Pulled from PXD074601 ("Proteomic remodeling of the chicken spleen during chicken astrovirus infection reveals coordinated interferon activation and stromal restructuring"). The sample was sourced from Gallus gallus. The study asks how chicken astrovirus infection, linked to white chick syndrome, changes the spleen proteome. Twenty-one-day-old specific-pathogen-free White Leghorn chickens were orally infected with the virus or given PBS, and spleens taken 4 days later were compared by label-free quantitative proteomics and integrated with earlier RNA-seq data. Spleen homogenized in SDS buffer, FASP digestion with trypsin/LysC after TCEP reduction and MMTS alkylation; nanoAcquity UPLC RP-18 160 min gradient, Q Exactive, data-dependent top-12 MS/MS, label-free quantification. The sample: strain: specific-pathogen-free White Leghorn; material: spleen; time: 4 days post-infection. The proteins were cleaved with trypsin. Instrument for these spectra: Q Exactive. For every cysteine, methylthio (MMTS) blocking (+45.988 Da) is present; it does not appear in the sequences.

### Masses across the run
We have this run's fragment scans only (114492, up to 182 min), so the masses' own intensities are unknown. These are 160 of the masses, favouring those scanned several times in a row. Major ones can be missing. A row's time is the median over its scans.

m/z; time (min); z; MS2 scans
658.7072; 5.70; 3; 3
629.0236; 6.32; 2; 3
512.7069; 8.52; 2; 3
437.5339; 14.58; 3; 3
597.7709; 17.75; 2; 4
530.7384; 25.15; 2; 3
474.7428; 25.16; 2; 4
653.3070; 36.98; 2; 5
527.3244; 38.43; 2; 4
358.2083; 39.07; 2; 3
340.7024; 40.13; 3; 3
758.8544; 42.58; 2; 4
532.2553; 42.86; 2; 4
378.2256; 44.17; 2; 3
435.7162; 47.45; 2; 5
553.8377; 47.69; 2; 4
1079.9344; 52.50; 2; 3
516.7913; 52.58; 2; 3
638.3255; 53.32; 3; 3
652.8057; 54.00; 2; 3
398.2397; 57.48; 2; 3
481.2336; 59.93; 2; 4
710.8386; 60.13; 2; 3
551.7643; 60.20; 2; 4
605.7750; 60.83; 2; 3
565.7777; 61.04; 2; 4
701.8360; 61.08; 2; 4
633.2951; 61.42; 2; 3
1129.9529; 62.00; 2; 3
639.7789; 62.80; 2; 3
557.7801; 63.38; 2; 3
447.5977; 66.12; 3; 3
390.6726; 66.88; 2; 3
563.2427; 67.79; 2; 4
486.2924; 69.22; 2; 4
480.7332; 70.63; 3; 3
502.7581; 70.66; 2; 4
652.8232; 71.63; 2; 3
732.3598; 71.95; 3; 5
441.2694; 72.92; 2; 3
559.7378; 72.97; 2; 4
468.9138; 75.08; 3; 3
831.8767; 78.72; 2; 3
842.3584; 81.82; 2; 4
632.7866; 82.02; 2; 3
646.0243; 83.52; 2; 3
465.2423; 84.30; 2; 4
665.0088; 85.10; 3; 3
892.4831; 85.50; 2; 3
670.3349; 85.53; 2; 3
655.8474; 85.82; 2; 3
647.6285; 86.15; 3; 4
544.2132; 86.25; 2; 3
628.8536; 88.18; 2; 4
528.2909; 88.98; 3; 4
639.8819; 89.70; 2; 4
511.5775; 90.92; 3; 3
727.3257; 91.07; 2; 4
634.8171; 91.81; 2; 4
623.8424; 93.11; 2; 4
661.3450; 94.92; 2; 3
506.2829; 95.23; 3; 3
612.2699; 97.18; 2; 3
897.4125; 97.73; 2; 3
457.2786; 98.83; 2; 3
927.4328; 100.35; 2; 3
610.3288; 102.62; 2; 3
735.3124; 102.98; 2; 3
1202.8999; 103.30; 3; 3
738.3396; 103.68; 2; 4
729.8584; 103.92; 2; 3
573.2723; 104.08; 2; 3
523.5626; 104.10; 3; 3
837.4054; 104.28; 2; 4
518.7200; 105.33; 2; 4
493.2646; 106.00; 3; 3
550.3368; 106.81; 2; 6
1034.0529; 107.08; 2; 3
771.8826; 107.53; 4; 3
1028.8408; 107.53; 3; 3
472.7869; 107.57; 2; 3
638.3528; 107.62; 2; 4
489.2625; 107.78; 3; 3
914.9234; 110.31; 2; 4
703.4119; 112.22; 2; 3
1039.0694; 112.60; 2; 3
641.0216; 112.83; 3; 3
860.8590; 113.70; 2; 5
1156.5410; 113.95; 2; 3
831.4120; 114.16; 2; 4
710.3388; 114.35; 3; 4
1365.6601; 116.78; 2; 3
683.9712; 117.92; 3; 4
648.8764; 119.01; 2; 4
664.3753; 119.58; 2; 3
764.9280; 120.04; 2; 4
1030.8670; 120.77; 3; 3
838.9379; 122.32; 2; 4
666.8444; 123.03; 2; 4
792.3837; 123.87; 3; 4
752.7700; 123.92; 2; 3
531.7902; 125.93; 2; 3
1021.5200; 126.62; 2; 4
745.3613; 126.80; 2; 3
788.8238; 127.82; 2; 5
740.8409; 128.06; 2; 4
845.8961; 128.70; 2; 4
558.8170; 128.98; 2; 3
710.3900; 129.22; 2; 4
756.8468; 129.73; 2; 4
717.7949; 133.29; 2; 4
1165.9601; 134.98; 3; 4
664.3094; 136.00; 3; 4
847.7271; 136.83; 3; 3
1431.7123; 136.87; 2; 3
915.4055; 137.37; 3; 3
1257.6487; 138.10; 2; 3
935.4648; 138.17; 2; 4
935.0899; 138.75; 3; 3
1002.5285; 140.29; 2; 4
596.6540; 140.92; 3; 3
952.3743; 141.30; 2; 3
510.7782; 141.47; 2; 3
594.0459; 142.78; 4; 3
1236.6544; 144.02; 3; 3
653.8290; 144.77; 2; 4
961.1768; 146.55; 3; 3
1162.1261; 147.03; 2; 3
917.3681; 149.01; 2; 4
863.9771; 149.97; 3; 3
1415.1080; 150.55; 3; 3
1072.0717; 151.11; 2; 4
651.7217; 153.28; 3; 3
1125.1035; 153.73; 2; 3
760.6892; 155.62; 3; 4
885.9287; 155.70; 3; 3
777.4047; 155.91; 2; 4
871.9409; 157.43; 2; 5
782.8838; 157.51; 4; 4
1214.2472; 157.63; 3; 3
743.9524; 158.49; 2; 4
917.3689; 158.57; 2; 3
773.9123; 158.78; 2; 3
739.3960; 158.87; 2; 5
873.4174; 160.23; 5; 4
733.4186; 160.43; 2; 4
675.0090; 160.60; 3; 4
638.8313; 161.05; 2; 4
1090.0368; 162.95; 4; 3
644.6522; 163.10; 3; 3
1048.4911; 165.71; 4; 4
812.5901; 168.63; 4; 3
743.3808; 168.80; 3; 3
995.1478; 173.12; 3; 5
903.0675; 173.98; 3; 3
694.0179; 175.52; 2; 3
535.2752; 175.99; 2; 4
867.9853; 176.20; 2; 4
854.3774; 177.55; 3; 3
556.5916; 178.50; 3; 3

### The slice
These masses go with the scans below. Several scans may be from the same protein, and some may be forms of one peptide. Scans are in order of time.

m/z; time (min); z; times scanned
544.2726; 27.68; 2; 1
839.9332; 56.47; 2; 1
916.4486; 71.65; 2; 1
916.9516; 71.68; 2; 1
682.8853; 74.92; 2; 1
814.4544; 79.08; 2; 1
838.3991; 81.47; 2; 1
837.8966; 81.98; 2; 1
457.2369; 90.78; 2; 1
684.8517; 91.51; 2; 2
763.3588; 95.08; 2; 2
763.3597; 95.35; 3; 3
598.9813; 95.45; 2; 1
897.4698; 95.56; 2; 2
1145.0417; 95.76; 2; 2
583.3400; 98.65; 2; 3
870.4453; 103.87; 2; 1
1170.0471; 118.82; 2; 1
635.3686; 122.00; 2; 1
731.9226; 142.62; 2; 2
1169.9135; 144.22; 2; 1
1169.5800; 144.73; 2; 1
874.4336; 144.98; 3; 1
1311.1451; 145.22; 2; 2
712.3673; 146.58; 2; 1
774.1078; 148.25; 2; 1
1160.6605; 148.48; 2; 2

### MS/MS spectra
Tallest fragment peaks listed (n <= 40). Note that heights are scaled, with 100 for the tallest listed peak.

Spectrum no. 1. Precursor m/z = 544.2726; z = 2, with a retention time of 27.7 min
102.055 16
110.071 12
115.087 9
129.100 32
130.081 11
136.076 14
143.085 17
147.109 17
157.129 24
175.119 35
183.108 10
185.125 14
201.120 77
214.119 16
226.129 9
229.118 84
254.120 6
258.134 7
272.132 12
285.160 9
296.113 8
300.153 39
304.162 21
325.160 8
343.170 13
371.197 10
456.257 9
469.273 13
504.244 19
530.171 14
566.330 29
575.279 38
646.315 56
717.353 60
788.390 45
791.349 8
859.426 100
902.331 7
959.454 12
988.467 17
Explained peaks: 859.426 is y9+ | 229.118 is b2+ | 717.353 is y7+ | 646.315 is y6+ | 788.390 is y8+ | 300.153 is b3+ | 575.279 is y5+ | 175.119 is y1+ | 304.162 is y2+ | 504.244 is y4+ | 988.467 is y10+ | 214.119 is AAA internal | 102.055 is imm(E) | 371.197 is b4+
Putative peptide: VEAAAAAAEER - 0.99
Source protein: Phosphopantothenate--cysteine ligase (PPCS, A0A3Q2UEL1)

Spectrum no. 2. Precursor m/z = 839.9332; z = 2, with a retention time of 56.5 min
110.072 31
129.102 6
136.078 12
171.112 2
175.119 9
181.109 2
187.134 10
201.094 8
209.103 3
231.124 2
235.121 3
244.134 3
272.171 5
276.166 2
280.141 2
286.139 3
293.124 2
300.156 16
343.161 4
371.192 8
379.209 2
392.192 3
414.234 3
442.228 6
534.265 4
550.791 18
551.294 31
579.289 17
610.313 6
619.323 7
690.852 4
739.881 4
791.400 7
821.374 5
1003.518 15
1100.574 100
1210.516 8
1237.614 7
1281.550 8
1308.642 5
Explained peaks: 1100.574 is y10+ | 551.294 is a6+ | 110.072 is imm(H) | 550.791 is y10++ | 579.289 is b6+ | 300.156 is b3+ | 1003.518 is y9+ | 136.078 is imm(Y) | 175.119 is y1+ | 371.192 is b4+ | 1237.614 is y11+ | 619.323 is y11++ | 442.228 is b5+ | 610.313 is y11-H2O++ | 1308.642 is b13+ | 272.171 is y2+ | 739.881 is y14++ | 209.103 is AH internal | 414.234 is a5+ | 235.121 is HP internal | 286.139 is VEG internal | 181.109 is AH-CO internal | 280.141 is AAH internal | 379.209 is VAAH internal | 171.112 is VA internal
Putative peptide: AEVAAHPPVEGSYVPR - 0.99
Source protein: Staphylococcal nuclease domain-containing protein 1 (Q90XD9)

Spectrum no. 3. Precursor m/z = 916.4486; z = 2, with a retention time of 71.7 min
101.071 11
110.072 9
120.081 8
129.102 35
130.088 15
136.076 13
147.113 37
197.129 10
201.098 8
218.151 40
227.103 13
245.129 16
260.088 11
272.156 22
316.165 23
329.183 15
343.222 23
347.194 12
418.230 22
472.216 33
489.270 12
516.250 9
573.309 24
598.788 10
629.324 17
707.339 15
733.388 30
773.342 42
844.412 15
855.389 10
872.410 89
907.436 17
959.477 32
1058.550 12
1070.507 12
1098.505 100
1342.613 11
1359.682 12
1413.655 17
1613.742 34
Explained peaks: 1098.505 is b10+ | 872.410 is b8+ | 773.342 is b7+ | 218.151 is y2+ | 147.113 is y1+ | 129.102 is y1-H2O+ | 1613.742 is b15+ | 472.216 is b4+ | 959.477 is y9+ | 733.388 is y7+ | 316.165 is PFA internal | 418.230 is y4+ | 1413.655 is b13+ | 907.436 is parent-NH3++ | 245.129 is PF internal | 707.339 is b13++ | 329.183 is y3-H2O+ | 844.412 is y8-H2O+ | 130.088 is y1-NH3+ | 227.103 is PE internal | 1070.507 is a10+ | 1058.550 is y10+ | 1359.682 is y13+ | 347.194 is y3+ | 489.270 is y5+ | 1342.613 is b12+ | 855.389 is b8-NH3+ | 197.129 is VP internal | 120.081 is imm(F)
Putative peptide: READATEVPEPFAAEAK with an M+1 precursor - 0.99
Source protein: Staphylococcal nuclease domain-containing protein 1 (Q90XD9)

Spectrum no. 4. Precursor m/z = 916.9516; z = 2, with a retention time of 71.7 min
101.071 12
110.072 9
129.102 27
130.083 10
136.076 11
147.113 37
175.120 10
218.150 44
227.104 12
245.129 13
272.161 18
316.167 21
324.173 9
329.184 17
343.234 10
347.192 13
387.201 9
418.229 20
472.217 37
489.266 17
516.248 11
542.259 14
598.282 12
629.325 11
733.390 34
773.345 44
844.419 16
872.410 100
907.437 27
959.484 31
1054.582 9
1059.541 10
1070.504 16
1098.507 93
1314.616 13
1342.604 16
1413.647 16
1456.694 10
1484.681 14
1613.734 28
Explained peaks: 872.410 is b8+ | 1098.507 is b10+ | 773.345 is b7+ | 218.150 is y2+ | 472.217 is b4+ | 147.113 is y1+ | 733.390 is y7+ | 959.484 is y9+ | 1613.734 is b15+ | 129.102 is y1-H2O+ | 907.437 is parent-NH3++ | 316.167 is PFA internal | 418.229 is y4+ | 489.266 is y5+ | 329.184 is y3-H2O+ | 1070.504 is a10+ | 1413.647 is b13+ | 844.419 is y8-H2O+ | 542.259 is PEPFA internal | 1484.681 is b14+ | 245.129 is PF internal | 347.192 is y3+ | 227.104 is PE internal | 598.282 is b11++ | 516.248 is PFAAE internal | 1456.694 is y14-H2O+ | 387.201 is PFAA internal
Putative peptide: READATEVPEPFAAEAK with an M+2 precursor - 0.99
Source protein: Staphylococcal nuclease domain-containing protein 1 (Q90XD9)

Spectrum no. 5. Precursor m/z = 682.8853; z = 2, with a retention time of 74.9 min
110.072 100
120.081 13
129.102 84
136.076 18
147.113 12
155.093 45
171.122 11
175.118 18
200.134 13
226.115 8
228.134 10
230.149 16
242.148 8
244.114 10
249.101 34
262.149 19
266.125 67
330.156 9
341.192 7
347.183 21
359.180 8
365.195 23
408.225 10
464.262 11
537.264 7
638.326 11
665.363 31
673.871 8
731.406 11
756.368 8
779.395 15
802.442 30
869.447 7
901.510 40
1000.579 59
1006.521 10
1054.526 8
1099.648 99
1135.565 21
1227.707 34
Explained peaks: 110.072 is imm(H) | 1099.648 is y10+ | 266.125 is b2+ | 1000.579 is y9+ | 901.510 is y8+ | 249.101 is b2-NH3+ | 1227.707 is y11+ | 802.442 is y7+ | 365.195 is b3+ | 347.183 is b3-H2O+ | 262.149 is y2+ | 175.118 is y1+ | 464.262 is b4+ | 731.406 is y6+ | 228.134 is QV internal
Putative peptide: HQVVVANILESR - 0.99
Source protein: Phosphopantothenate--cysteine ligase (PPCS, A0A3Q2UEL1)

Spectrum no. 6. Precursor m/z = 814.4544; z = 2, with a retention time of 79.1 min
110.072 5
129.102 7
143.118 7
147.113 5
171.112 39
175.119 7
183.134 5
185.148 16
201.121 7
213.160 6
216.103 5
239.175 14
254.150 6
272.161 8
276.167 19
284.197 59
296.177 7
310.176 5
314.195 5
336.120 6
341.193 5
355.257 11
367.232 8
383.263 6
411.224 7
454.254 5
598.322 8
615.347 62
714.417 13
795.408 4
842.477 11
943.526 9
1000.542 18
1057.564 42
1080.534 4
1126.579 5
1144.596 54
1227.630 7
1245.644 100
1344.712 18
Explained peaks: 1245.644 is y12+ | 615.347 is y5+ | 284.197 is b3+ | 1144.596 is y11+ | 1057.564 is y10+ | 171.112 is b2+ | 276.167 is y2+ | 1000.542 is y9+ | 1344.712 is y13+ | 714.417 is y6+ | 842.477 is y7+ | 943.526 is y8+ | 598.322 is y5-NH3+ | 175.119 is y1+ | 143.118 is a2+ | 1227.630 is y12-H2O+ | 383.263 is b4+ | 213.160 is LV internal | 1126.579 is y11-H2O+
Putative peptide: VALVTSGGTQVPLETR - 0.99
Source protein: Phosphopantothenate--cysteine ligase (PPCS, A0A3Q2UEL1)

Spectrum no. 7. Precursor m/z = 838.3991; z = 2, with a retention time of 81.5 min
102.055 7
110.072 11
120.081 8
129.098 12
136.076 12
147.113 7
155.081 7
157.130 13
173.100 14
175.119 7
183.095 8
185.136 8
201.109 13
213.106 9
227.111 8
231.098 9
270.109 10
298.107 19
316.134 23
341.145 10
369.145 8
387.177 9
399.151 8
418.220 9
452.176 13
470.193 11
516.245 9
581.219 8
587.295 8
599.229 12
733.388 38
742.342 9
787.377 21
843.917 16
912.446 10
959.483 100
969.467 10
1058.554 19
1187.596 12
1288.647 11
Explained peaks: 959.483 is y9+ | 733.388 is y7+ | 298.107 is b3-H2O+ | 1058.554 is y10+ | 1187.596 is y11+ | 599.229 is b6-H2O+ | 470.193 is b5-H2O+ | 1288.647 is y12+ | 516.245 is PFAAE internal | 231.098 is TE internal | 120.081 is imm(F) | 369.145 is b4-H2O+ | 102.055 is a1+ | 147.113 is y1+
Putative peptide: EADATEVPEPFAAEAK with an M+1 precursor - 0.90
Source protein: Staphylococcal nuclease domain-containing protein 1 (Q90XD9)

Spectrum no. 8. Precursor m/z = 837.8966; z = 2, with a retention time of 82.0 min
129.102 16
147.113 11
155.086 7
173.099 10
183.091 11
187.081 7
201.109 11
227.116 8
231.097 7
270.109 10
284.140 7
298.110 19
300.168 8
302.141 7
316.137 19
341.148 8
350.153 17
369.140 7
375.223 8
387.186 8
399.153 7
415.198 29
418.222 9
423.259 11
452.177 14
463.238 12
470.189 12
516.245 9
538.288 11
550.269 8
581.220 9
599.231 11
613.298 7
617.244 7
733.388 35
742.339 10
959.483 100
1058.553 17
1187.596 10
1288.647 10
Explained peaks: 959.483 is y9+ | 733.388 is y7+ | 1058.553 is y10+ | 129.102 is y1-H2O+ | 470.189 is b5-H2O+ | 599.231 is b6-H2O+ | 147.113 is y1+ | 1187.596 is y11+ | 1288.647 is y12+ | 516.245 is PFAAE internal | 369.140 is b4-H2O+ | 231.097 is TE internal | 617.244 is b6+ | 613.298 is PEPFAA internal
Putative peptide: EADATEVPEPFAAEAK - 0.90
Source protein: Staphylococcal nuclease domain-containing protein 1 (Q90XD9)

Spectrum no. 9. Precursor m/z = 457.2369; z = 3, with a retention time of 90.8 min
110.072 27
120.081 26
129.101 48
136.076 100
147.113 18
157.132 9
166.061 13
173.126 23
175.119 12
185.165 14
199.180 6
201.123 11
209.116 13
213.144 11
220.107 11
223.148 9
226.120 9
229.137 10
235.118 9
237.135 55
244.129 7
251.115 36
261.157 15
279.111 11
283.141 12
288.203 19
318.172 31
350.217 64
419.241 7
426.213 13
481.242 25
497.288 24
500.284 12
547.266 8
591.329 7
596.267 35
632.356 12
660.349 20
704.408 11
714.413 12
Explained peaks: 136.076 is imm(Y) | 350.217 is b3+ | 237.135 is b2+ | 129.101 is y1-H2O+ | 596.267 is y5+ | 110.072 is imm(H) | 120.081 is imm(F) | 481.242 is y4+ | 497.288 is b4+ | 660.349 is b5+ | 147.113 is y1+ | 261.157 is y2+ | 632.356 is a5+ | 244.129 is y2-NH3+
Putative peptide: VHIFYIDYGNK with an M+1 precursor - 0.99
Source protein: Staphylococcal nuclease domain-containing protein 1 (Q90XD9)

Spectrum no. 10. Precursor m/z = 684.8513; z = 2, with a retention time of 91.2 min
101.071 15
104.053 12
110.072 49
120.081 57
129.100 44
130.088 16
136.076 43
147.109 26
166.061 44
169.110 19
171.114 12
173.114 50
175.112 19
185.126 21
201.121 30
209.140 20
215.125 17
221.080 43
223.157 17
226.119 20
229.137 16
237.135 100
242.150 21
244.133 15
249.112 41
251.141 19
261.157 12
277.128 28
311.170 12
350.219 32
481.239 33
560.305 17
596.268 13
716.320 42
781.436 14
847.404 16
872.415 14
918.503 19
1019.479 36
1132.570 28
Explained peaks: 237.135 is b2+ | 120.081 is imm(F) | 110.072 is imm(H) | 136.076 is imm(Y) | 1019.479 is y8+ | 481.239 is y4+ | 350.219 is b3+ | 1132.570 is y9+ | 209.140 is a2+ | 130.088 is y1-NH3+ | 244.133 is y2-NH3+ | 872.415 is y7+ | 596.268 is y5+ | 261.157 is y2+
Putative peptide: VHIFYIDYGNK - 0.99
Source protein: Staphylococcal nuclease domain-containing protein 1 (Q90XD9)

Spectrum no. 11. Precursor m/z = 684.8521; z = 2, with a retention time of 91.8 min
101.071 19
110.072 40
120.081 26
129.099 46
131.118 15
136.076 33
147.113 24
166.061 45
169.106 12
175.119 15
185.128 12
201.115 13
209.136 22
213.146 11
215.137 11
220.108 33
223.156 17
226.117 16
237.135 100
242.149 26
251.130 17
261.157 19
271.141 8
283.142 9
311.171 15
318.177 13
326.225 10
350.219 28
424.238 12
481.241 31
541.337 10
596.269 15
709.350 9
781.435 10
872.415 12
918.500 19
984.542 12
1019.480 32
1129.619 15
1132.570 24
Same precursor as scan 10. Shared peaks include that scan's b2+, b3+, y2+, y4+, y5+, y7+, y8+ and y9+.
Explained peaks: 237.135 is b2+ | 110.072 is imm(H) | 136.076 is imm(Y) | 1019.480 is y8+ | 481.241 is y4+ | 350.219 is b3+ | 120.081 is imm(F) | 147.113 is y1+ | 1132.570 is y9+ | 261.157 is y2+ | 596.269 is y5+ | 318.177 is y3+ | 872.415 is y7+ | 709.350 is y6+
Putative peptide: VHIFYIDYGNK - 0.99
Source protein: Staphylococcal nuclease domain-containing protein 1 (Q90XD9)

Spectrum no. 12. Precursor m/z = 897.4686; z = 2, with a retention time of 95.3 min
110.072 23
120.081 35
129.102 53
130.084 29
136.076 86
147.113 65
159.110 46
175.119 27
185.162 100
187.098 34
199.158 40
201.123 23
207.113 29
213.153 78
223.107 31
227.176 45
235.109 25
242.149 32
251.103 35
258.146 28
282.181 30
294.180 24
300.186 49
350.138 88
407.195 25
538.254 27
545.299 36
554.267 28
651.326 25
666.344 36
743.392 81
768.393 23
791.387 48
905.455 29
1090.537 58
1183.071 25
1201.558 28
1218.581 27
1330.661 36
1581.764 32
Explained peaks: 185.162 is a2+ | 136.076 is imm(Y) | 147.113 is y1+ | 1090.537 is y9+ | 129.102 is y1-H2O+ | 300.186 is b3+ | 791.387 is y13++ | 666.344 is y11++ | 120.081 is imm(F) | 251.103 is SY internal | 1581.764 is y13+ | 242.149 is LQ internal | 223.107 is SY-CO internal | 282.181 is b3-H2O+ | 130.084 is y1-NH3+ | 905.455 is y7+ | 1201.558 is y10-NH3+ | 258.146 is y2-H2O+ | 554.267 is y4+ | 1218.581 is y10+ | 407.195 is y3+ | 110.072 is imm(H) | 768.393 is y6+
Putative peptide: IVSYLQGQHTLFMEK - 0.99
Source protein: Phosphopantothenate--cysteine ligase (PPCS, A0A3Q2UEL1)

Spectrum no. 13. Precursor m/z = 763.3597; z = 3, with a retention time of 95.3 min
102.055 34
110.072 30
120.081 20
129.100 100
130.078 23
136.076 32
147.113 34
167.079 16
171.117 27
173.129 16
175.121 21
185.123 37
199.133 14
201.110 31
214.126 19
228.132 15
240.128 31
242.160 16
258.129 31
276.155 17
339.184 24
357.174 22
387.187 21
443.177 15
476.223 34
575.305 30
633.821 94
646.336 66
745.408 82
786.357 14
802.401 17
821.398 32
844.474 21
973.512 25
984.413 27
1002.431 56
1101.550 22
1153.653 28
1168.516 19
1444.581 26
Explained peaks: 745.408 is y7+ | 646.336 is y6+ | 1002.431 is b8+ | 147.113 is y1+ | 102.055 is imm(E) | 136.076 is imm(Y) | 110.072 is imm(H) | 575.305 is y5+ | 984.413 is b8-H2O+ | 1444.581 is b12+ | 973.512 is y9+ | 339.184 is b3-H2O+ | 387.187 is y3-H2O+ | 844.474 is y8+ | 1168.516 is b10-H2O+ | 276.155 is y2+ | 443.177 is EESP internal | 786.357 is b6+
Putative peptide: VWAHYEESPSEEVVAVAEEK - 0.90
Source protein: Staphylococcal nuclease domain-containing protein 1 (Q90XD9)

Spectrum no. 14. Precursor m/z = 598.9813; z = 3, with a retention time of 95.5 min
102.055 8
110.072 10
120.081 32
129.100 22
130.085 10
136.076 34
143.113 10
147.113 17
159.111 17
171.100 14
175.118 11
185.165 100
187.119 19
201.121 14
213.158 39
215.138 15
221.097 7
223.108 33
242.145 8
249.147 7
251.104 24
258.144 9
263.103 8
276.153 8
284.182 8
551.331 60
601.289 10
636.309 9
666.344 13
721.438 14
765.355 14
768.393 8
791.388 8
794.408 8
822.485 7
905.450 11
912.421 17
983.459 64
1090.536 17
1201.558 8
Explained peaks: 185.165 is a2+ | 213.158 is b2+ | 136.076 is imm(Y) | 223.108 is SY-CO internal | 120.081 is imm(F) | 251.104 is SY internal | 1090.536 is y9+ | 147.113 is y1+ | 215.138 is TL internal | 666.344 is y11++ | 905.450 is y7+ | 110.072 is imm(H) | 130.085 is y1-NH3+ | 601.289 is y10-NH3++ | 258.144 is y2-H2O+ | 768.393 is y6+ | 276.153 is y2+ | 791.388 is y13++ | 102.055 is imm(E) | 1201.558 is y10-NH3+
Putative peptide: IVSYLQGQHTLFMEK with an M+1 precursor - 0.99
Source protein: Phosphopantothenate--cysteine ligase (PPCS, A0A3Q2UEL1)

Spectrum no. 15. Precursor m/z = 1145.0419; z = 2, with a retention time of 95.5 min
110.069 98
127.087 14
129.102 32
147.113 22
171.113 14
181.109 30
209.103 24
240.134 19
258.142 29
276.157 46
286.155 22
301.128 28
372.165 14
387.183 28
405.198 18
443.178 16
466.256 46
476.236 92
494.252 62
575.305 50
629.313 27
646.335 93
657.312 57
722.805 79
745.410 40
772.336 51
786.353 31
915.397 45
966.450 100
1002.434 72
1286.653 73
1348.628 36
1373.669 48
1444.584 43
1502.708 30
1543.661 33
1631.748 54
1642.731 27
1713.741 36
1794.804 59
Explained peaks: 966.450 is y17++ | 110.069 is imm(H) | 646.335 is y6+ | 476.236 is y4+ | 722.805 is b12++ | 1286.653 is y12+ | 1002.434 is b8+ | 494.252 is b4+ | 1794.804 is y16+ | 657.312 is b5+ | 1631.748 is y15+ | 772.336 is b13++ | 575.305 is y5+ | 1373.669 is y13+ | 466.256 is a4+ | 276.157 is y2+ | 915.397 is b7+ | 1444.584 is b12+ | 745.410 is y7+ | 1543.661 is b13+ | 129.102 is y1-H2O+ | 786.353 is b6+ | 1502.708 is y14+ | 181.109 is AH-CO internal | 258.142 is y2-H2O+ | 387.183 is y3-H2O+ | 301.128 is HY internal | 629.313 is y6-NH3+ | 1642.731 is b14+ | 209.103 is AH internal | 147.113 is y1+ | 286.155 is b2+ | 405.198 is y3+ | 443.178 is EESP internal | 372.165 is AHY internal | 171.113 is VA internal
Putative peptide: VWAHYEESPSEEVVAVAEEK with an M+1 precursor - 0.99
Source protein: Staphylococcal nuclease domain-containing protein 1 (Q90XD9)

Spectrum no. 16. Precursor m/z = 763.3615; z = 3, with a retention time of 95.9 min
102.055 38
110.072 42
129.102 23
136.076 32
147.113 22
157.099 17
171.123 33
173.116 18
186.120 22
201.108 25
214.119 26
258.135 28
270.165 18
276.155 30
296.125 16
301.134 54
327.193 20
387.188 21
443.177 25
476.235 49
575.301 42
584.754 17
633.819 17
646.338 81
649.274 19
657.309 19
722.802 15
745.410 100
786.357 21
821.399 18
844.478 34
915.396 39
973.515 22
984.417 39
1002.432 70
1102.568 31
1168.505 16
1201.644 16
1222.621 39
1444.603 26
The same precursor as scan 13. Recurring here: scan 13's b12+, y1+, y2+, y5+, y6+, y7+, y8+ and y9+.
Explained peaks: 745.410 is y7+ | 646.338 is y6+ | 1002.432 is b8+ | 476.235 is y4+ | 110.072 is imm(H) | 575.301 is y5+ | 984.417 is b8-H2O+ | 915.396 is b7+ | 102.055 is imm(E) | 844.478 is y8+ | 136.076 is imm(Y) | 1102.568 is y10+ | 276.155 is y2+ | 1444.603 is b12+ | 443.177 is EESP internal | 129.102 is y1-H2O+ | 973.515 is y9+ | 147.113 is y1+ | 387.188 is y3-H2O+ | 786.357 is b6+ | 657.309 is b5+ | 649.274 is b11-H2O++ | 584.754 is b10-H2O++ | 1168.505 is b10-H2O+ | 722.802 is b12++
Putative peptide: VWAHYEESPSEEVVAVAEEK - 0.99
Source protein: Staphylococcal nuclease domain-containing protein 1 (Q90XD9)

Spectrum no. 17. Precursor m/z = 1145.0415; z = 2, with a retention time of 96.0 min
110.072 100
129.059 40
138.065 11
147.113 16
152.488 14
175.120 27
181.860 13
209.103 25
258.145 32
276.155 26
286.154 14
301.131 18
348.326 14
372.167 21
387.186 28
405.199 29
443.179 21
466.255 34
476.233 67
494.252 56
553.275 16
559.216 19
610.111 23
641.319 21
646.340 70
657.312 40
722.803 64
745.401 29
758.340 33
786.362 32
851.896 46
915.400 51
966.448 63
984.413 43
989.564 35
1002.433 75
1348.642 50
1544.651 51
Explained peaks: 110.072 is imm(H) | 1002.433 is b8+ | 646.340 is y6+ | 476.233 is y4+ | 722.803 is b12++ | 966.448 is y17++ | 494.252 is b4+ | 915.400 is b7+ | 984.413 is b8-H2O+ | 657.312 is b5+ | 466.255 is a4+ | 258.145 is y2-H2O+ | 786.362 is b6+ | 405.199 is y3+ | 745.401 is y7+ | 387.186 is y3-H2O+ | 276.155 is y2+ | 209.103 is AH internal | 372.167 is AHY internal | 443.179 is EESP internal | 559.216 is HYEE internal | 301.131 is HY internal | 147.113 is y1+ | 286.154 is b2+
Putative peptide: VWAHYEESPSEEVVAVAEEK with an M+1 precursor - 0.99
Source protein: Staphylococcal nuclease domain-containing protein 1 (Q90XD9)

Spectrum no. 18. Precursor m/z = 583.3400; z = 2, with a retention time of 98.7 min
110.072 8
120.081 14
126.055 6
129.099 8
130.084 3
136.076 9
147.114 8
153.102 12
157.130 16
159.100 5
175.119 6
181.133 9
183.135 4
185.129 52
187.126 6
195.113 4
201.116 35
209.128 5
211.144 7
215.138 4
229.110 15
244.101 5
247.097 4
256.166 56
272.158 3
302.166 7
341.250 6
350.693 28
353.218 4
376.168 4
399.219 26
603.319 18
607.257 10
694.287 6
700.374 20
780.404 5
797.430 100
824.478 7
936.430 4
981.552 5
Explained peaks: 797.430 is y7+ | 256.166 is b3+ | 185.129 is b2+ | 350.693 is y6++ | 399.219 is y7++ | 700.374 is y6+ | 603.319 is y5+ | 120.081 is imm(F) | 302.166 is y5++ | 211.144 is LP internal | 175.119 is y1+ | 780.404 is y7-NH3+ | 981.552 is y9+ | 195.113 is PP internal | 353.218 is AALP internal
Putative peptide: LAALPPPFSPR - 0.99
Source protein: Staphylococcal nuclease domain-containing protein 1 (Q90XD9)

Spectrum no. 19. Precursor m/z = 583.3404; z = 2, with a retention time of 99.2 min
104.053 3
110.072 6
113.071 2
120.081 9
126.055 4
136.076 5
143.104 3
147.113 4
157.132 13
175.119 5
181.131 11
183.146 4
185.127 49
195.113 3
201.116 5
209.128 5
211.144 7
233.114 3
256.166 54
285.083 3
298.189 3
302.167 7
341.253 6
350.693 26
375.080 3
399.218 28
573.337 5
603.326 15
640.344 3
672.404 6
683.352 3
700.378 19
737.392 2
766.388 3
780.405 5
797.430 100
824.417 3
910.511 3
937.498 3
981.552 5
Same precursor as scan 18. The peaks in common include that scan's y1+, y5+, y5++, y6+, y6++, y7+, y7++ and y9+.
Explained peaks: 797.430 is y7+ | 256.166 is b3+ | 185.127 is b2+ | 399.218 is y7++ | 350.693 is y6++ | 700.378 is y6+ | 603.326 is y5+ | 157.132 is a2+ | 120.081 is imm(F) | 302.167 is y5++ | 211.144 is LP internal | 981.552 is y9+ | 780.405 is y7-NH3+ | 175.119 is y1+ | 910.511 is y8+ | 683.352 is y6-NH3+ | 195.113 is PP internal
Putative peptide: LAALPPPFSPR - 0.99
Source protein: Staphylococcal nuclease domain-containing protein 1 (Q90XD9)

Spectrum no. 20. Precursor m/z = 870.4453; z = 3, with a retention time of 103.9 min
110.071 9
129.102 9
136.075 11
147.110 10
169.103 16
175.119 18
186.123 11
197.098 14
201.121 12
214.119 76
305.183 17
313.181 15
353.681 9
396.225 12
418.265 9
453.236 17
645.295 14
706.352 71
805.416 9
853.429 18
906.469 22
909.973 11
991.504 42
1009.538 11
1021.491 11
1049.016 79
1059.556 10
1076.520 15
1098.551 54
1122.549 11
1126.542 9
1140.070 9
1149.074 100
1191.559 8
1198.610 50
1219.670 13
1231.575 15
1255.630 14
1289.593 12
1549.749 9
Explained peaks: 1149.074 is y21++ | 1049.016 is y19++ | 214.119 is b2+ | 706.352 is y6+ | 1098.551 is y20++ | 1198.610 is y22++ | 991.504 is y18++ | 906.469 is y8+ | 853.429 is y16++ | 175.119 is y1+ | 1255.630 is y23++ | 396.225 is b4-H2O+ | 1021.491 is y9+ | 1122.549 is y10+ | 136.075 is imm(Y) | 909.973 is y17++ | 186.123 is a2+ | 353.681 is y6++ | 805.416 is y7+ | 1549.749 is y15+ | 1140.070 is y21-H2O++
Putative peptide: VNVTVDYIRPASTATDTVPAFSER - 0.99
Source protein: Staphylococcal nuclease domain-containing protein 1 (Q90XD9)

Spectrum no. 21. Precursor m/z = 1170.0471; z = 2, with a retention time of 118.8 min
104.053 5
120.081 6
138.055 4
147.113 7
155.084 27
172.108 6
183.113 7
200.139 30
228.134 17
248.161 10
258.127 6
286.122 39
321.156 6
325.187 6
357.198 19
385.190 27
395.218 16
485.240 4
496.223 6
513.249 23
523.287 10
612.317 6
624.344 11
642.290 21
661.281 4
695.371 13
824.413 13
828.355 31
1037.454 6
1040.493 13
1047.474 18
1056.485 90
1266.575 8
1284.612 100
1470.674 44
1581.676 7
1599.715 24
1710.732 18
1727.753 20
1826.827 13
Explained peaks: 1284.612 is y11+ | 1056.485 is y19++ | 1470.674 is y13+ | 286.122 is PGM internal | 200.139 is a2+ | 385.190 is PGMV internal | 1599.715 is y14+ | 513.249 is b5+ | 642.290 is PGMVQE internal | 1047.474 is y19-H2O++ | 228.134 is b2+ | 695.371 is y6+ | 1040.493 is y9+ | 824.413 is y7+ | 248.161 is y2+ | 523.287 is y4+ | 147.113 is y1+ | 496.223 is b5-NH3+ | 325.187 is b3+ | 120.081 is imm(F) | 612.317 is b6+ | 104.053 is imm(M) | 661.281 is PFSEEA internal
Putative peptide: NLPGMVQEGEPFSEEATQFTK - 0.99
Source protein: Staphylococcal nuclease domain-containing protein 1 (Q90XD9)

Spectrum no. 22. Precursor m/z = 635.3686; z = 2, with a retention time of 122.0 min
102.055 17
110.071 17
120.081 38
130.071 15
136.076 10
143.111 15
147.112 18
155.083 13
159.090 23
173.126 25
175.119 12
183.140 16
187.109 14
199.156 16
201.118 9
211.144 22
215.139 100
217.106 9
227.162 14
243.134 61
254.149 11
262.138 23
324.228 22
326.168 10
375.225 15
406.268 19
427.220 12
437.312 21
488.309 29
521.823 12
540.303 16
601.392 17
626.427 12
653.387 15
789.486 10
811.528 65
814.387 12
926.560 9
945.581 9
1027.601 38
Explained peaks: 215.139 is a2+ | 811.528 is y7+ | 243.134 is b2+ | 1027.601 is y9+ | 488.309 is y4+ | 262.138 is y2+ | 211.144 is PL internal | 324.228 is PLI internal | 437.312 is PLIL internal | 406.268 is y7++ | 147.112 is y1+ | 601.392 is y5+ | 102.055 is imm(E) | 375.225 is y3+ | 427.220 is TDPL internal | 326.168 is b3-H2O+ | 926.560 is y8+
Putative peptide: LETDPLILIDK - 0.99
Source protein: Phosphopantothenate--cysteine ligase (PPCS, A0A3Q2UEL1)

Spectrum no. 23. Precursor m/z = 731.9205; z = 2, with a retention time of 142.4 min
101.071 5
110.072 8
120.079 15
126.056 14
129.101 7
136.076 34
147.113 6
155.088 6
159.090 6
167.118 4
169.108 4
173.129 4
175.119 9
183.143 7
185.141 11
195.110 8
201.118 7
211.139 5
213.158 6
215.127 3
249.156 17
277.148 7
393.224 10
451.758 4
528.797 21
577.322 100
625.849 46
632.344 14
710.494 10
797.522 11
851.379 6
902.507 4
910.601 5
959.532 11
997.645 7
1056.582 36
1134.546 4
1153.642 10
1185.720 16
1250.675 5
Explained peaks: 577.322 is y11++ | 625.849 is y12++ | 1056.582 is y10+ | 528.797 is y10++ | 120.079 is imm(F) | 959.532 is y9+ | 393.224 is y3+ | 1153.642 is y11+ | 175.119 is y1+ | 213.158 is b2+ | 451.758 is y8++ | 902.507 is y8+
Putative peptide: VLPPPGPALLDAFR - 0.90
Source protein: Phosphopantothenate--cysteine ligase (PPCS, A0A3Q2UEL1)

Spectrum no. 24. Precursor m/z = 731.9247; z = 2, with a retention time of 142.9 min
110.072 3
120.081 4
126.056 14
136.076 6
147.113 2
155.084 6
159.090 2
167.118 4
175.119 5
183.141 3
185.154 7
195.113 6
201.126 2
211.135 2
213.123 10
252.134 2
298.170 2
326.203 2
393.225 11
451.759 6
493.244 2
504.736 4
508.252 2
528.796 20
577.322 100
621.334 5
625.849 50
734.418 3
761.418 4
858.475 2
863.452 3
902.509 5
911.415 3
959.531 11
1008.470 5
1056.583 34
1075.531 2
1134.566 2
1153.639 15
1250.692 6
The same precursor as scan 23. Recurring here: scan 23's y8+, y8++, y9+, y10+, y10++, y11+, y11++ and y12++.
Explained peaks: 577.322 is y11++ | 625.849 is y12++ | 1056.583 is y10+ | 528.796 is y10++ | 1153.639 is y11+ | 959.531 is y9+ | 393.225 is y3+ | 1250.692 is y12+ | 195.113 is PP internal | 451.759 is y8++ | 175.119 is y1+ | 902.509 is y8+ | 621.334 is y5+ | 120.081 is imm(F) | 167.118 is PP-CO internal | 734.418 is y6+ | 508.252 is y4+ | 252.134 is PPG internal
Putative peptide: VLPPPGPALLDAFR - 0.99
Source protein: Phosphopantothenate--cysteine ligase (PPCS, A0A3Q2UEL1)

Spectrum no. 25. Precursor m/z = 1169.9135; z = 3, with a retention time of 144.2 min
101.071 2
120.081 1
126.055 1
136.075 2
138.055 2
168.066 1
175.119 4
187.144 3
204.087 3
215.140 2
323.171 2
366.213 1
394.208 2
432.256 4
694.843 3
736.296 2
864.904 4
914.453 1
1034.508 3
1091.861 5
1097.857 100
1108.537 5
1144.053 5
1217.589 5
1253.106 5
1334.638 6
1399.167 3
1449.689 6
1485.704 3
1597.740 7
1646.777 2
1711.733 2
Explained peaks: 1097.857 is y30+++ | 1597.740 is y29++ | 1449.689 is y26++ | 1334.638 is y24++ | 1144.053 is y21++ | 1108.537 is y20++ | 1217.589 is y22++ | 1253.106 is y23++ | 432.256 is y4+ | 864.904 is y16++ | 175.119 is y1+ | 1485.704 is y14-H2O+ | 187.144 is a2+ | 694.843 is y13++ | 1399.167 is y25++ | 394.208 is PPQA internal | 323.171 is PPQ internal | 101.071 is imm(Q) | 215.140 is b2+ | 136.075 is imm(Y) | 914.453 is y17++ | 120.081 is imm(F)
Putative peptide: TLPPQATEYAFAFIQVPQDEEARADAVDSAVR with an M+2 precursor - 0.85
Source protein: Staphylococcal nuclease domain-containing protein 1 (Q90XD9)

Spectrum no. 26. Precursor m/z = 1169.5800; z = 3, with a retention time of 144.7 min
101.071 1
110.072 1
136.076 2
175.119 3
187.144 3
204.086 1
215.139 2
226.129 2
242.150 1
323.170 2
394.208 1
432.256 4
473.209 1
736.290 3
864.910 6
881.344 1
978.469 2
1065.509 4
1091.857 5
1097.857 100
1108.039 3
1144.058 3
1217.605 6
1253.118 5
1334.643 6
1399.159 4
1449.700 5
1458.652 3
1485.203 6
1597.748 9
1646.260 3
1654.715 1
Explained peaks: 1597.748 is y29++ | 1485.203 is y27++ | 1334.643 is y24++ | 1217.605 is y22++ | 864.910 is y16++ | 1449.700 is y26++ | 1253.118 is y23++ | 1065.509 is y29+++ | 432.256 is y4+ | 1399.159 is y25++ | 1144.058 is y21++ | 175.119 is y1+ | 187.144 is a2+ | 978.469 is y18++ | 215.139 is b2+ | 323.170 is PPQ internal | 136.076 is imm(Y) | 394.208 is PPQA internal | 101.071 is imm(Q)
Putative peptide: TLPPQATEYAFAFIQVPQDEEARADAVDSAVR with an M+1 precursor - 0.90
Source protein: Staphylococcal nuclease domain-containing protein 1 (Q90XD9)

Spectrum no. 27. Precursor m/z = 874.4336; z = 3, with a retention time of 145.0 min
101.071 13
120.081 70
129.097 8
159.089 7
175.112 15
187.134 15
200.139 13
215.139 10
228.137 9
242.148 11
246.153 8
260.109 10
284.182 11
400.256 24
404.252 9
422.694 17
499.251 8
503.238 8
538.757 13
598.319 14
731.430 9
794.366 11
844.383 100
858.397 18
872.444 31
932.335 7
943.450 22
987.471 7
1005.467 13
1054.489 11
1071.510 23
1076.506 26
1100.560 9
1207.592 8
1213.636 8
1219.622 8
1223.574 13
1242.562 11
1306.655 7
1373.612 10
Explained peaks: 844.383 is y7+ | 120.081 is imm(F) | 1071.510 is y9+ | 943.450 is y8+ | 422.694 is y7++ | 101.071 is imm(Q) | 200.139 is QV-CO internal | 242.148 is IQ internal | 1054.489 is y9-NH3+ | 215.139 is b2+ | 228.137 is QV internal | 246.153 is y2+
Putative peptide: TLPPQATEYAFAFIQVPQDEEAR - 0.90
Source protein: Staphylococcal nuclease domain-containing protein 1 (Q90XD9)

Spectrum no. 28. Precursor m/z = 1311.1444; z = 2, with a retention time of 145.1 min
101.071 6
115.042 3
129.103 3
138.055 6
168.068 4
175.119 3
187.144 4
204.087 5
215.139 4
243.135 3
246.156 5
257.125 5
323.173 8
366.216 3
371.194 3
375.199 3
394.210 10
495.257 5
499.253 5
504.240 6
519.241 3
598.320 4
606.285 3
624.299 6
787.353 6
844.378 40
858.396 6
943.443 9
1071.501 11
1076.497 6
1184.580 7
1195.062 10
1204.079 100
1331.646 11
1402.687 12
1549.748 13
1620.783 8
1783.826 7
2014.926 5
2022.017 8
Same neutral mass as scan 27, in a different charge state and at about the same time. The peaks in common include that scan's b2+, y2+, y7+, y8+ and y9+.
Explained peaks: 1204.079 is y21++ | 844.378 is y7+ | 1549.748 is y13+ | 1402.687 is y12+ | 1331.646 is y11+ | 1071.501 is y9+ | 394.210 is PPQA internal | 1195.062 is y21-H2O++ | 943.443 is y8+ | 1620.783 is y14+ | 323.173 is PPQ internal | 1184.580 is y10+ | 624.299 is PPQATE internal | 101.071 is imm(Q) | 504.240 is y4+ | 246.156 is y2+ | 495.257 is PPQAT internal | 187.144 is a2+ | 215.139 is b2+ | 375.199 is y3+ | 175.119 is y1+
Putative peptide: TLPPQATEYAFAFIQVPQDEEAR - 0.99
Source protein: Staphylococcal nuclease domain-containing protein 1 (Q90XD9)

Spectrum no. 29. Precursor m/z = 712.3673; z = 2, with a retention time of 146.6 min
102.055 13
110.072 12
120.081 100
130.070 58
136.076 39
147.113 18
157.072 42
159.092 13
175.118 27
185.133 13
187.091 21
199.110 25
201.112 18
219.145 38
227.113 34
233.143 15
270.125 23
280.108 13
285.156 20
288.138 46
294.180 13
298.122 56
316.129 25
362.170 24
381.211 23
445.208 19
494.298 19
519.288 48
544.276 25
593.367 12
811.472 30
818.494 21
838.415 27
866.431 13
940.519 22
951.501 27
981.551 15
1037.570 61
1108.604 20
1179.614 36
Explained peaks: 120.081 is imm(F) | 1037.570 is y9+ | 298.122 is b2-H2O+ | 519.288 is y9++ | 288.138 is a2+ | 811.472 is y7+ | 544.276 is PEAFV internal | 316.129 is b2+ | 381.211 is y3+ | 940.519 is y8+ | 1108.604 is y10+ | 445.208 is PEAF internal | 494.298 is y4+ | 147.113 is y1+ | 159.092 is imm(W) | 102.055 is a1+ | 294.180 is y2+ | 593.367 is y5+
Putative peptide: EWAPEAFVISFK - 0.99
Source protein: Phosphopantothenate--cysteine ligase (PPCS, A0A3Q2UEL1)

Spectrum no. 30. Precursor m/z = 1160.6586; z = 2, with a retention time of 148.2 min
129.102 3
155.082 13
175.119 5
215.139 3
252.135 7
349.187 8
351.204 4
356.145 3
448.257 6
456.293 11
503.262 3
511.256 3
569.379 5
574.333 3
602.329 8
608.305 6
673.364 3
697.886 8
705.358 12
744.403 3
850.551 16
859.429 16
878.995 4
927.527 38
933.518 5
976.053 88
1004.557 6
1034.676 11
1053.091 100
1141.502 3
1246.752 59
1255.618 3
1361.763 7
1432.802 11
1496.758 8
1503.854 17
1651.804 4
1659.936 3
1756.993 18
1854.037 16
Explained peaks: 1053.091 is y22++ | 976.053 is y20++ | 1246.752 is y12+ | 927.527 is y19++ | 1756.993 is y18+ | 1503.854 is y15+ | 850.551 is y8+ | 1854.037 is y19+ | 155.082 is PG internal | 1034.676 is y10+ | 456.293 is y4+ | 349.187 is PGPP internal | 252.135 is PGP internal | 448.257 is b5-H2O+ | 1004.557 is y21++ | 175.119 is y1+ | 569.379 is y5+ | 878.995 is y18++ | 351.204 is b4-H2O+ | 1659.936 is y17+ | 503.262 is PGPPPG internal | 215.139 is b2+
Putative peptide: LTPGPPPGVAADPDALPALLPALR with an M+1 precursor - 0.99
Source protein: Phosphopantothenate--cysteine ligase (PPCS, A0A3Q2UEL1)

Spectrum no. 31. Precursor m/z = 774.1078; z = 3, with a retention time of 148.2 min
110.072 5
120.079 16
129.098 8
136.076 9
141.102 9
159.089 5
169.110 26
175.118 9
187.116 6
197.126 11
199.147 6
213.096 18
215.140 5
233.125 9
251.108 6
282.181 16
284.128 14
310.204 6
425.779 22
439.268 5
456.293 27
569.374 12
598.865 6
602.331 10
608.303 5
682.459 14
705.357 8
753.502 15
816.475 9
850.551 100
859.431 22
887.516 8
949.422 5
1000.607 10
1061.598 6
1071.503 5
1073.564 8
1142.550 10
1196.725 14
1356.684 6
Explained peaks: 850.551 is y8+ | 456.293 is y4+ | 425.779 is y8++ | 282.181 is ALP internal | 753.502 is y7+ | 682.459 is y6+ | 569.374 is y5+ | 197.126 is b2-H2O+ | 175.118 is y1+ | 816.475 is b9+ | 1073.564 is b12+ | 1356.684 is b15+ | 215.140 is b2+ | 439.268 is y4-NH3+
Putative peptide: LTPGPPPGVAADPDALPALLPALR with an M+1 precursor - 0.90
Source protein: Phosphopantothenate--cysteine ligase (PPCS, A0A3Q2UEL1)

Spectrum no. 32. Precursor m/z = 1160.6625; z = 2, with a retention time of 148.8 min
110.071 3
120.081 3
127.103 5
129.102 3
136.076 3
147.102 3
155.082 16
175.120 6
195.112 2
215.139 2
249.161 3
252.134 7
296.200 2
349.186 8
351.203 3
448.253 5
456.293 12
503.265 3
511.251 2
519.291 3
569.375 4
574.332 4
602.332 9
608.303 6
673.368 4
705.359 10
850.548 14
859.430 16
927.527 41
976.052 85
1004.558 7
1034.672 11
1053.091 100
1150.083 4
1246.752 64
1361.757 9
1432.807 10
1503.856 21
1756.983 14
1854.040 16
Explained peaks: 1053.091 is y22++ | 976.052 is y20++ | 1246.752 is y12+ | 927.527 is y19++ | 1503.856 is y15+ | 1854.040 is y19+ | 155.082 is PG internal | 850.548 is y8+ | 1756.983 is y18+ | 456.293 is y4+ | 1034.672 is y10+ | 1432.807 is y14+ | 1361.757 is y13+ | 349.186 is PGPP internal | 1004.558 is y21++ | 252.134 is PGP internal | 175.120 is y1+ | 448.253 is b5-H2O+ | 569.375 is y5+ | 351.203 is b4-H2O+ | 519.291 is PPPGVA internal | 195.112 is PP internal | 511.251 is PGVAAD internal | 215.139 is b2+
Putative peptide: LTPGPPPGVAADPDALPALLPALR with an M+1 precursor - 0.99
Source protein: Phosphopantothenate--cysteine ligase (PPCS, A0A3Q2UEL1)

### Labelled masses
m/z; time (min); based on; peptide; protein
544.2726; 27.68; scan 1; VEAAAAAAEER; PPCS
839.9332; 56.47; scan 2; AEVAAHPPVEGSYVPR; Staphylococcal nuclease domain-containing protein 1 (Q90XD9)
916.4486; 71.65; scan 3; READATEVPEPFAAEAK with an M+1 precursor; Staphylococcal nuclease domain-containing protein 1 (Q90XD9)
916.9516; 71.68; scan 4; READATEVPEPFAAEAK with an M+2 precursor; Staphylococcal nuclease domain-containing protein 1 (Q90XD9)
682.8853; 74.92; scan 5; HQVVVANILESR; PPCS
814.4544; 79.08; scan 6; VALVTSGGTQVPLETR; PPCS
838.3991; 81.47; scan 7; EADATEVPEPFAAEAK with an M+1 precursor; Staphylococcal nuclease domain-containing protein 1 (Q90XD9)
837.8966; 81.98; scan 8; EADATEVPEPFAAEAK; Staphylococcal nuclease domain-containing protein 1 (Q90XD9)
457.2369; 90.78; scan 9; VHIFYIDYGNK with an M+1 precursor; Staphylococcal nuclease domain-containing protein 1 (Q90XD9)
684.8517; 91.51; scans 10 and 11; VHIFYIDYGNK; Staphylococcal nuclease domain-containing protein 1 (Q90XD9)
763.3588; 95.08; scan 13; VWAHYEESPSEEVVAVAEEK; Staphylococcal nuclease domain-containing protein 1 (Q90XD9)
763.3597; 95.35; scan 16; VWAHYEESPSEEVVAVAEEK; Staphylococcal nuclease domain-containing protein 1 (Q90XD9)
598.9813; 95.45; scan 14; IVSYLQGQHTLFMEK with an M+1 precursor; PPCS
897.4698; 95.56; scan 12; IVSYLQGQHTLFMEK; PPCS
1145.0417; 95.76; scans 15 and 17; VWAHYEESPSEEVVAVAEEK with an M+1 precursor; Staphylococcal nuclease domain-containing protein 1 (Q90XD9)
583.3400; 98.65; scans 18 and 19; LAALPPPFSPR; Staphylococcal nuclease domain-containing protein 1 (Q90XD9)
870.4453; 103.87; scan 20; VNVTVDYIRPASTATDTVPAFSER; Staphylococcal nuclease domain-containing protein 1 (Q90XD9)
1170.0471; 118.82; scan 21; NLPGMVQEGEPFSEEATQFTK; Staphylococcal nuclease domain-containing protein 1 (Q90XD9)
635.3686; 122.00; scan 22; LETDPLILIDK; PPCS
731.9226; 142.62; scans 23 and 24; VLPPPGPALLDAFR; PPCS
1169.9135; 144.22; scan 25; TLPPQATEYAFAFIQVPQDEEARADAVDSAVR with an M+2 precursor; Staphylococcal nuclease domain-containing protein 1 (Q90XD9)
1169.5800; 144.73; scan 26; TLPPQATEYAFAFIQVPQDEEARADAVDSAVR with an M+1 precursor; Staphylococcal nuclease domain-containing protein 1 (Q90XD9)
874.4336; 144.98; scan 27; TLPPQATEYAFAFIQVPQDEEAR; Staphylococcal nuclease domain-containing protein 1 (Q90XD9)
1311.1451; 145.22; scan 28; TLPPQATEYAFAFIQVPQDEEAR; Staphylococcal nuclease domain-containing protein 1 (Q90XD9)
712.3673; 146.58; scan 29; EWAPEAFVISFK; PPCS
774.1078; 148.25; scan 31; LTPGPPPGVAADPDALPALLPALR with an M+1 precursor; PPCS
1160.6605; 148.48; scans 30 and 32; LTPGPPPGVAADPDALPALLPALR with an M+1 precursor; PPCS

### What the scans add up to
- Scans 1, 5, 6, 12, 14, 22, 23, 24, 29, 30, 31 and 32: 8 peptides of Phosphopantothenate--cysteine ligase (PPCS, A0A3Q2UEL1). These scans cover residues 116-126, 141-156, 199-236, 323-345, 355-366 and 398-412 of its 414 residues.
- Scans 2, 3, 4, 7, 8, 9, 10, 11, 13, 15, 16, 17, 18, 19, 20, 21, 25, 26, 27 and 28: 10 peptides of Staphylococcal nuclease domain-containing protein 1 (Q90XD9). These scans cover residues 37-53, 219-242, 370-390, 461-480, 520-535, 563-573 and 581-623 of its 714 residues.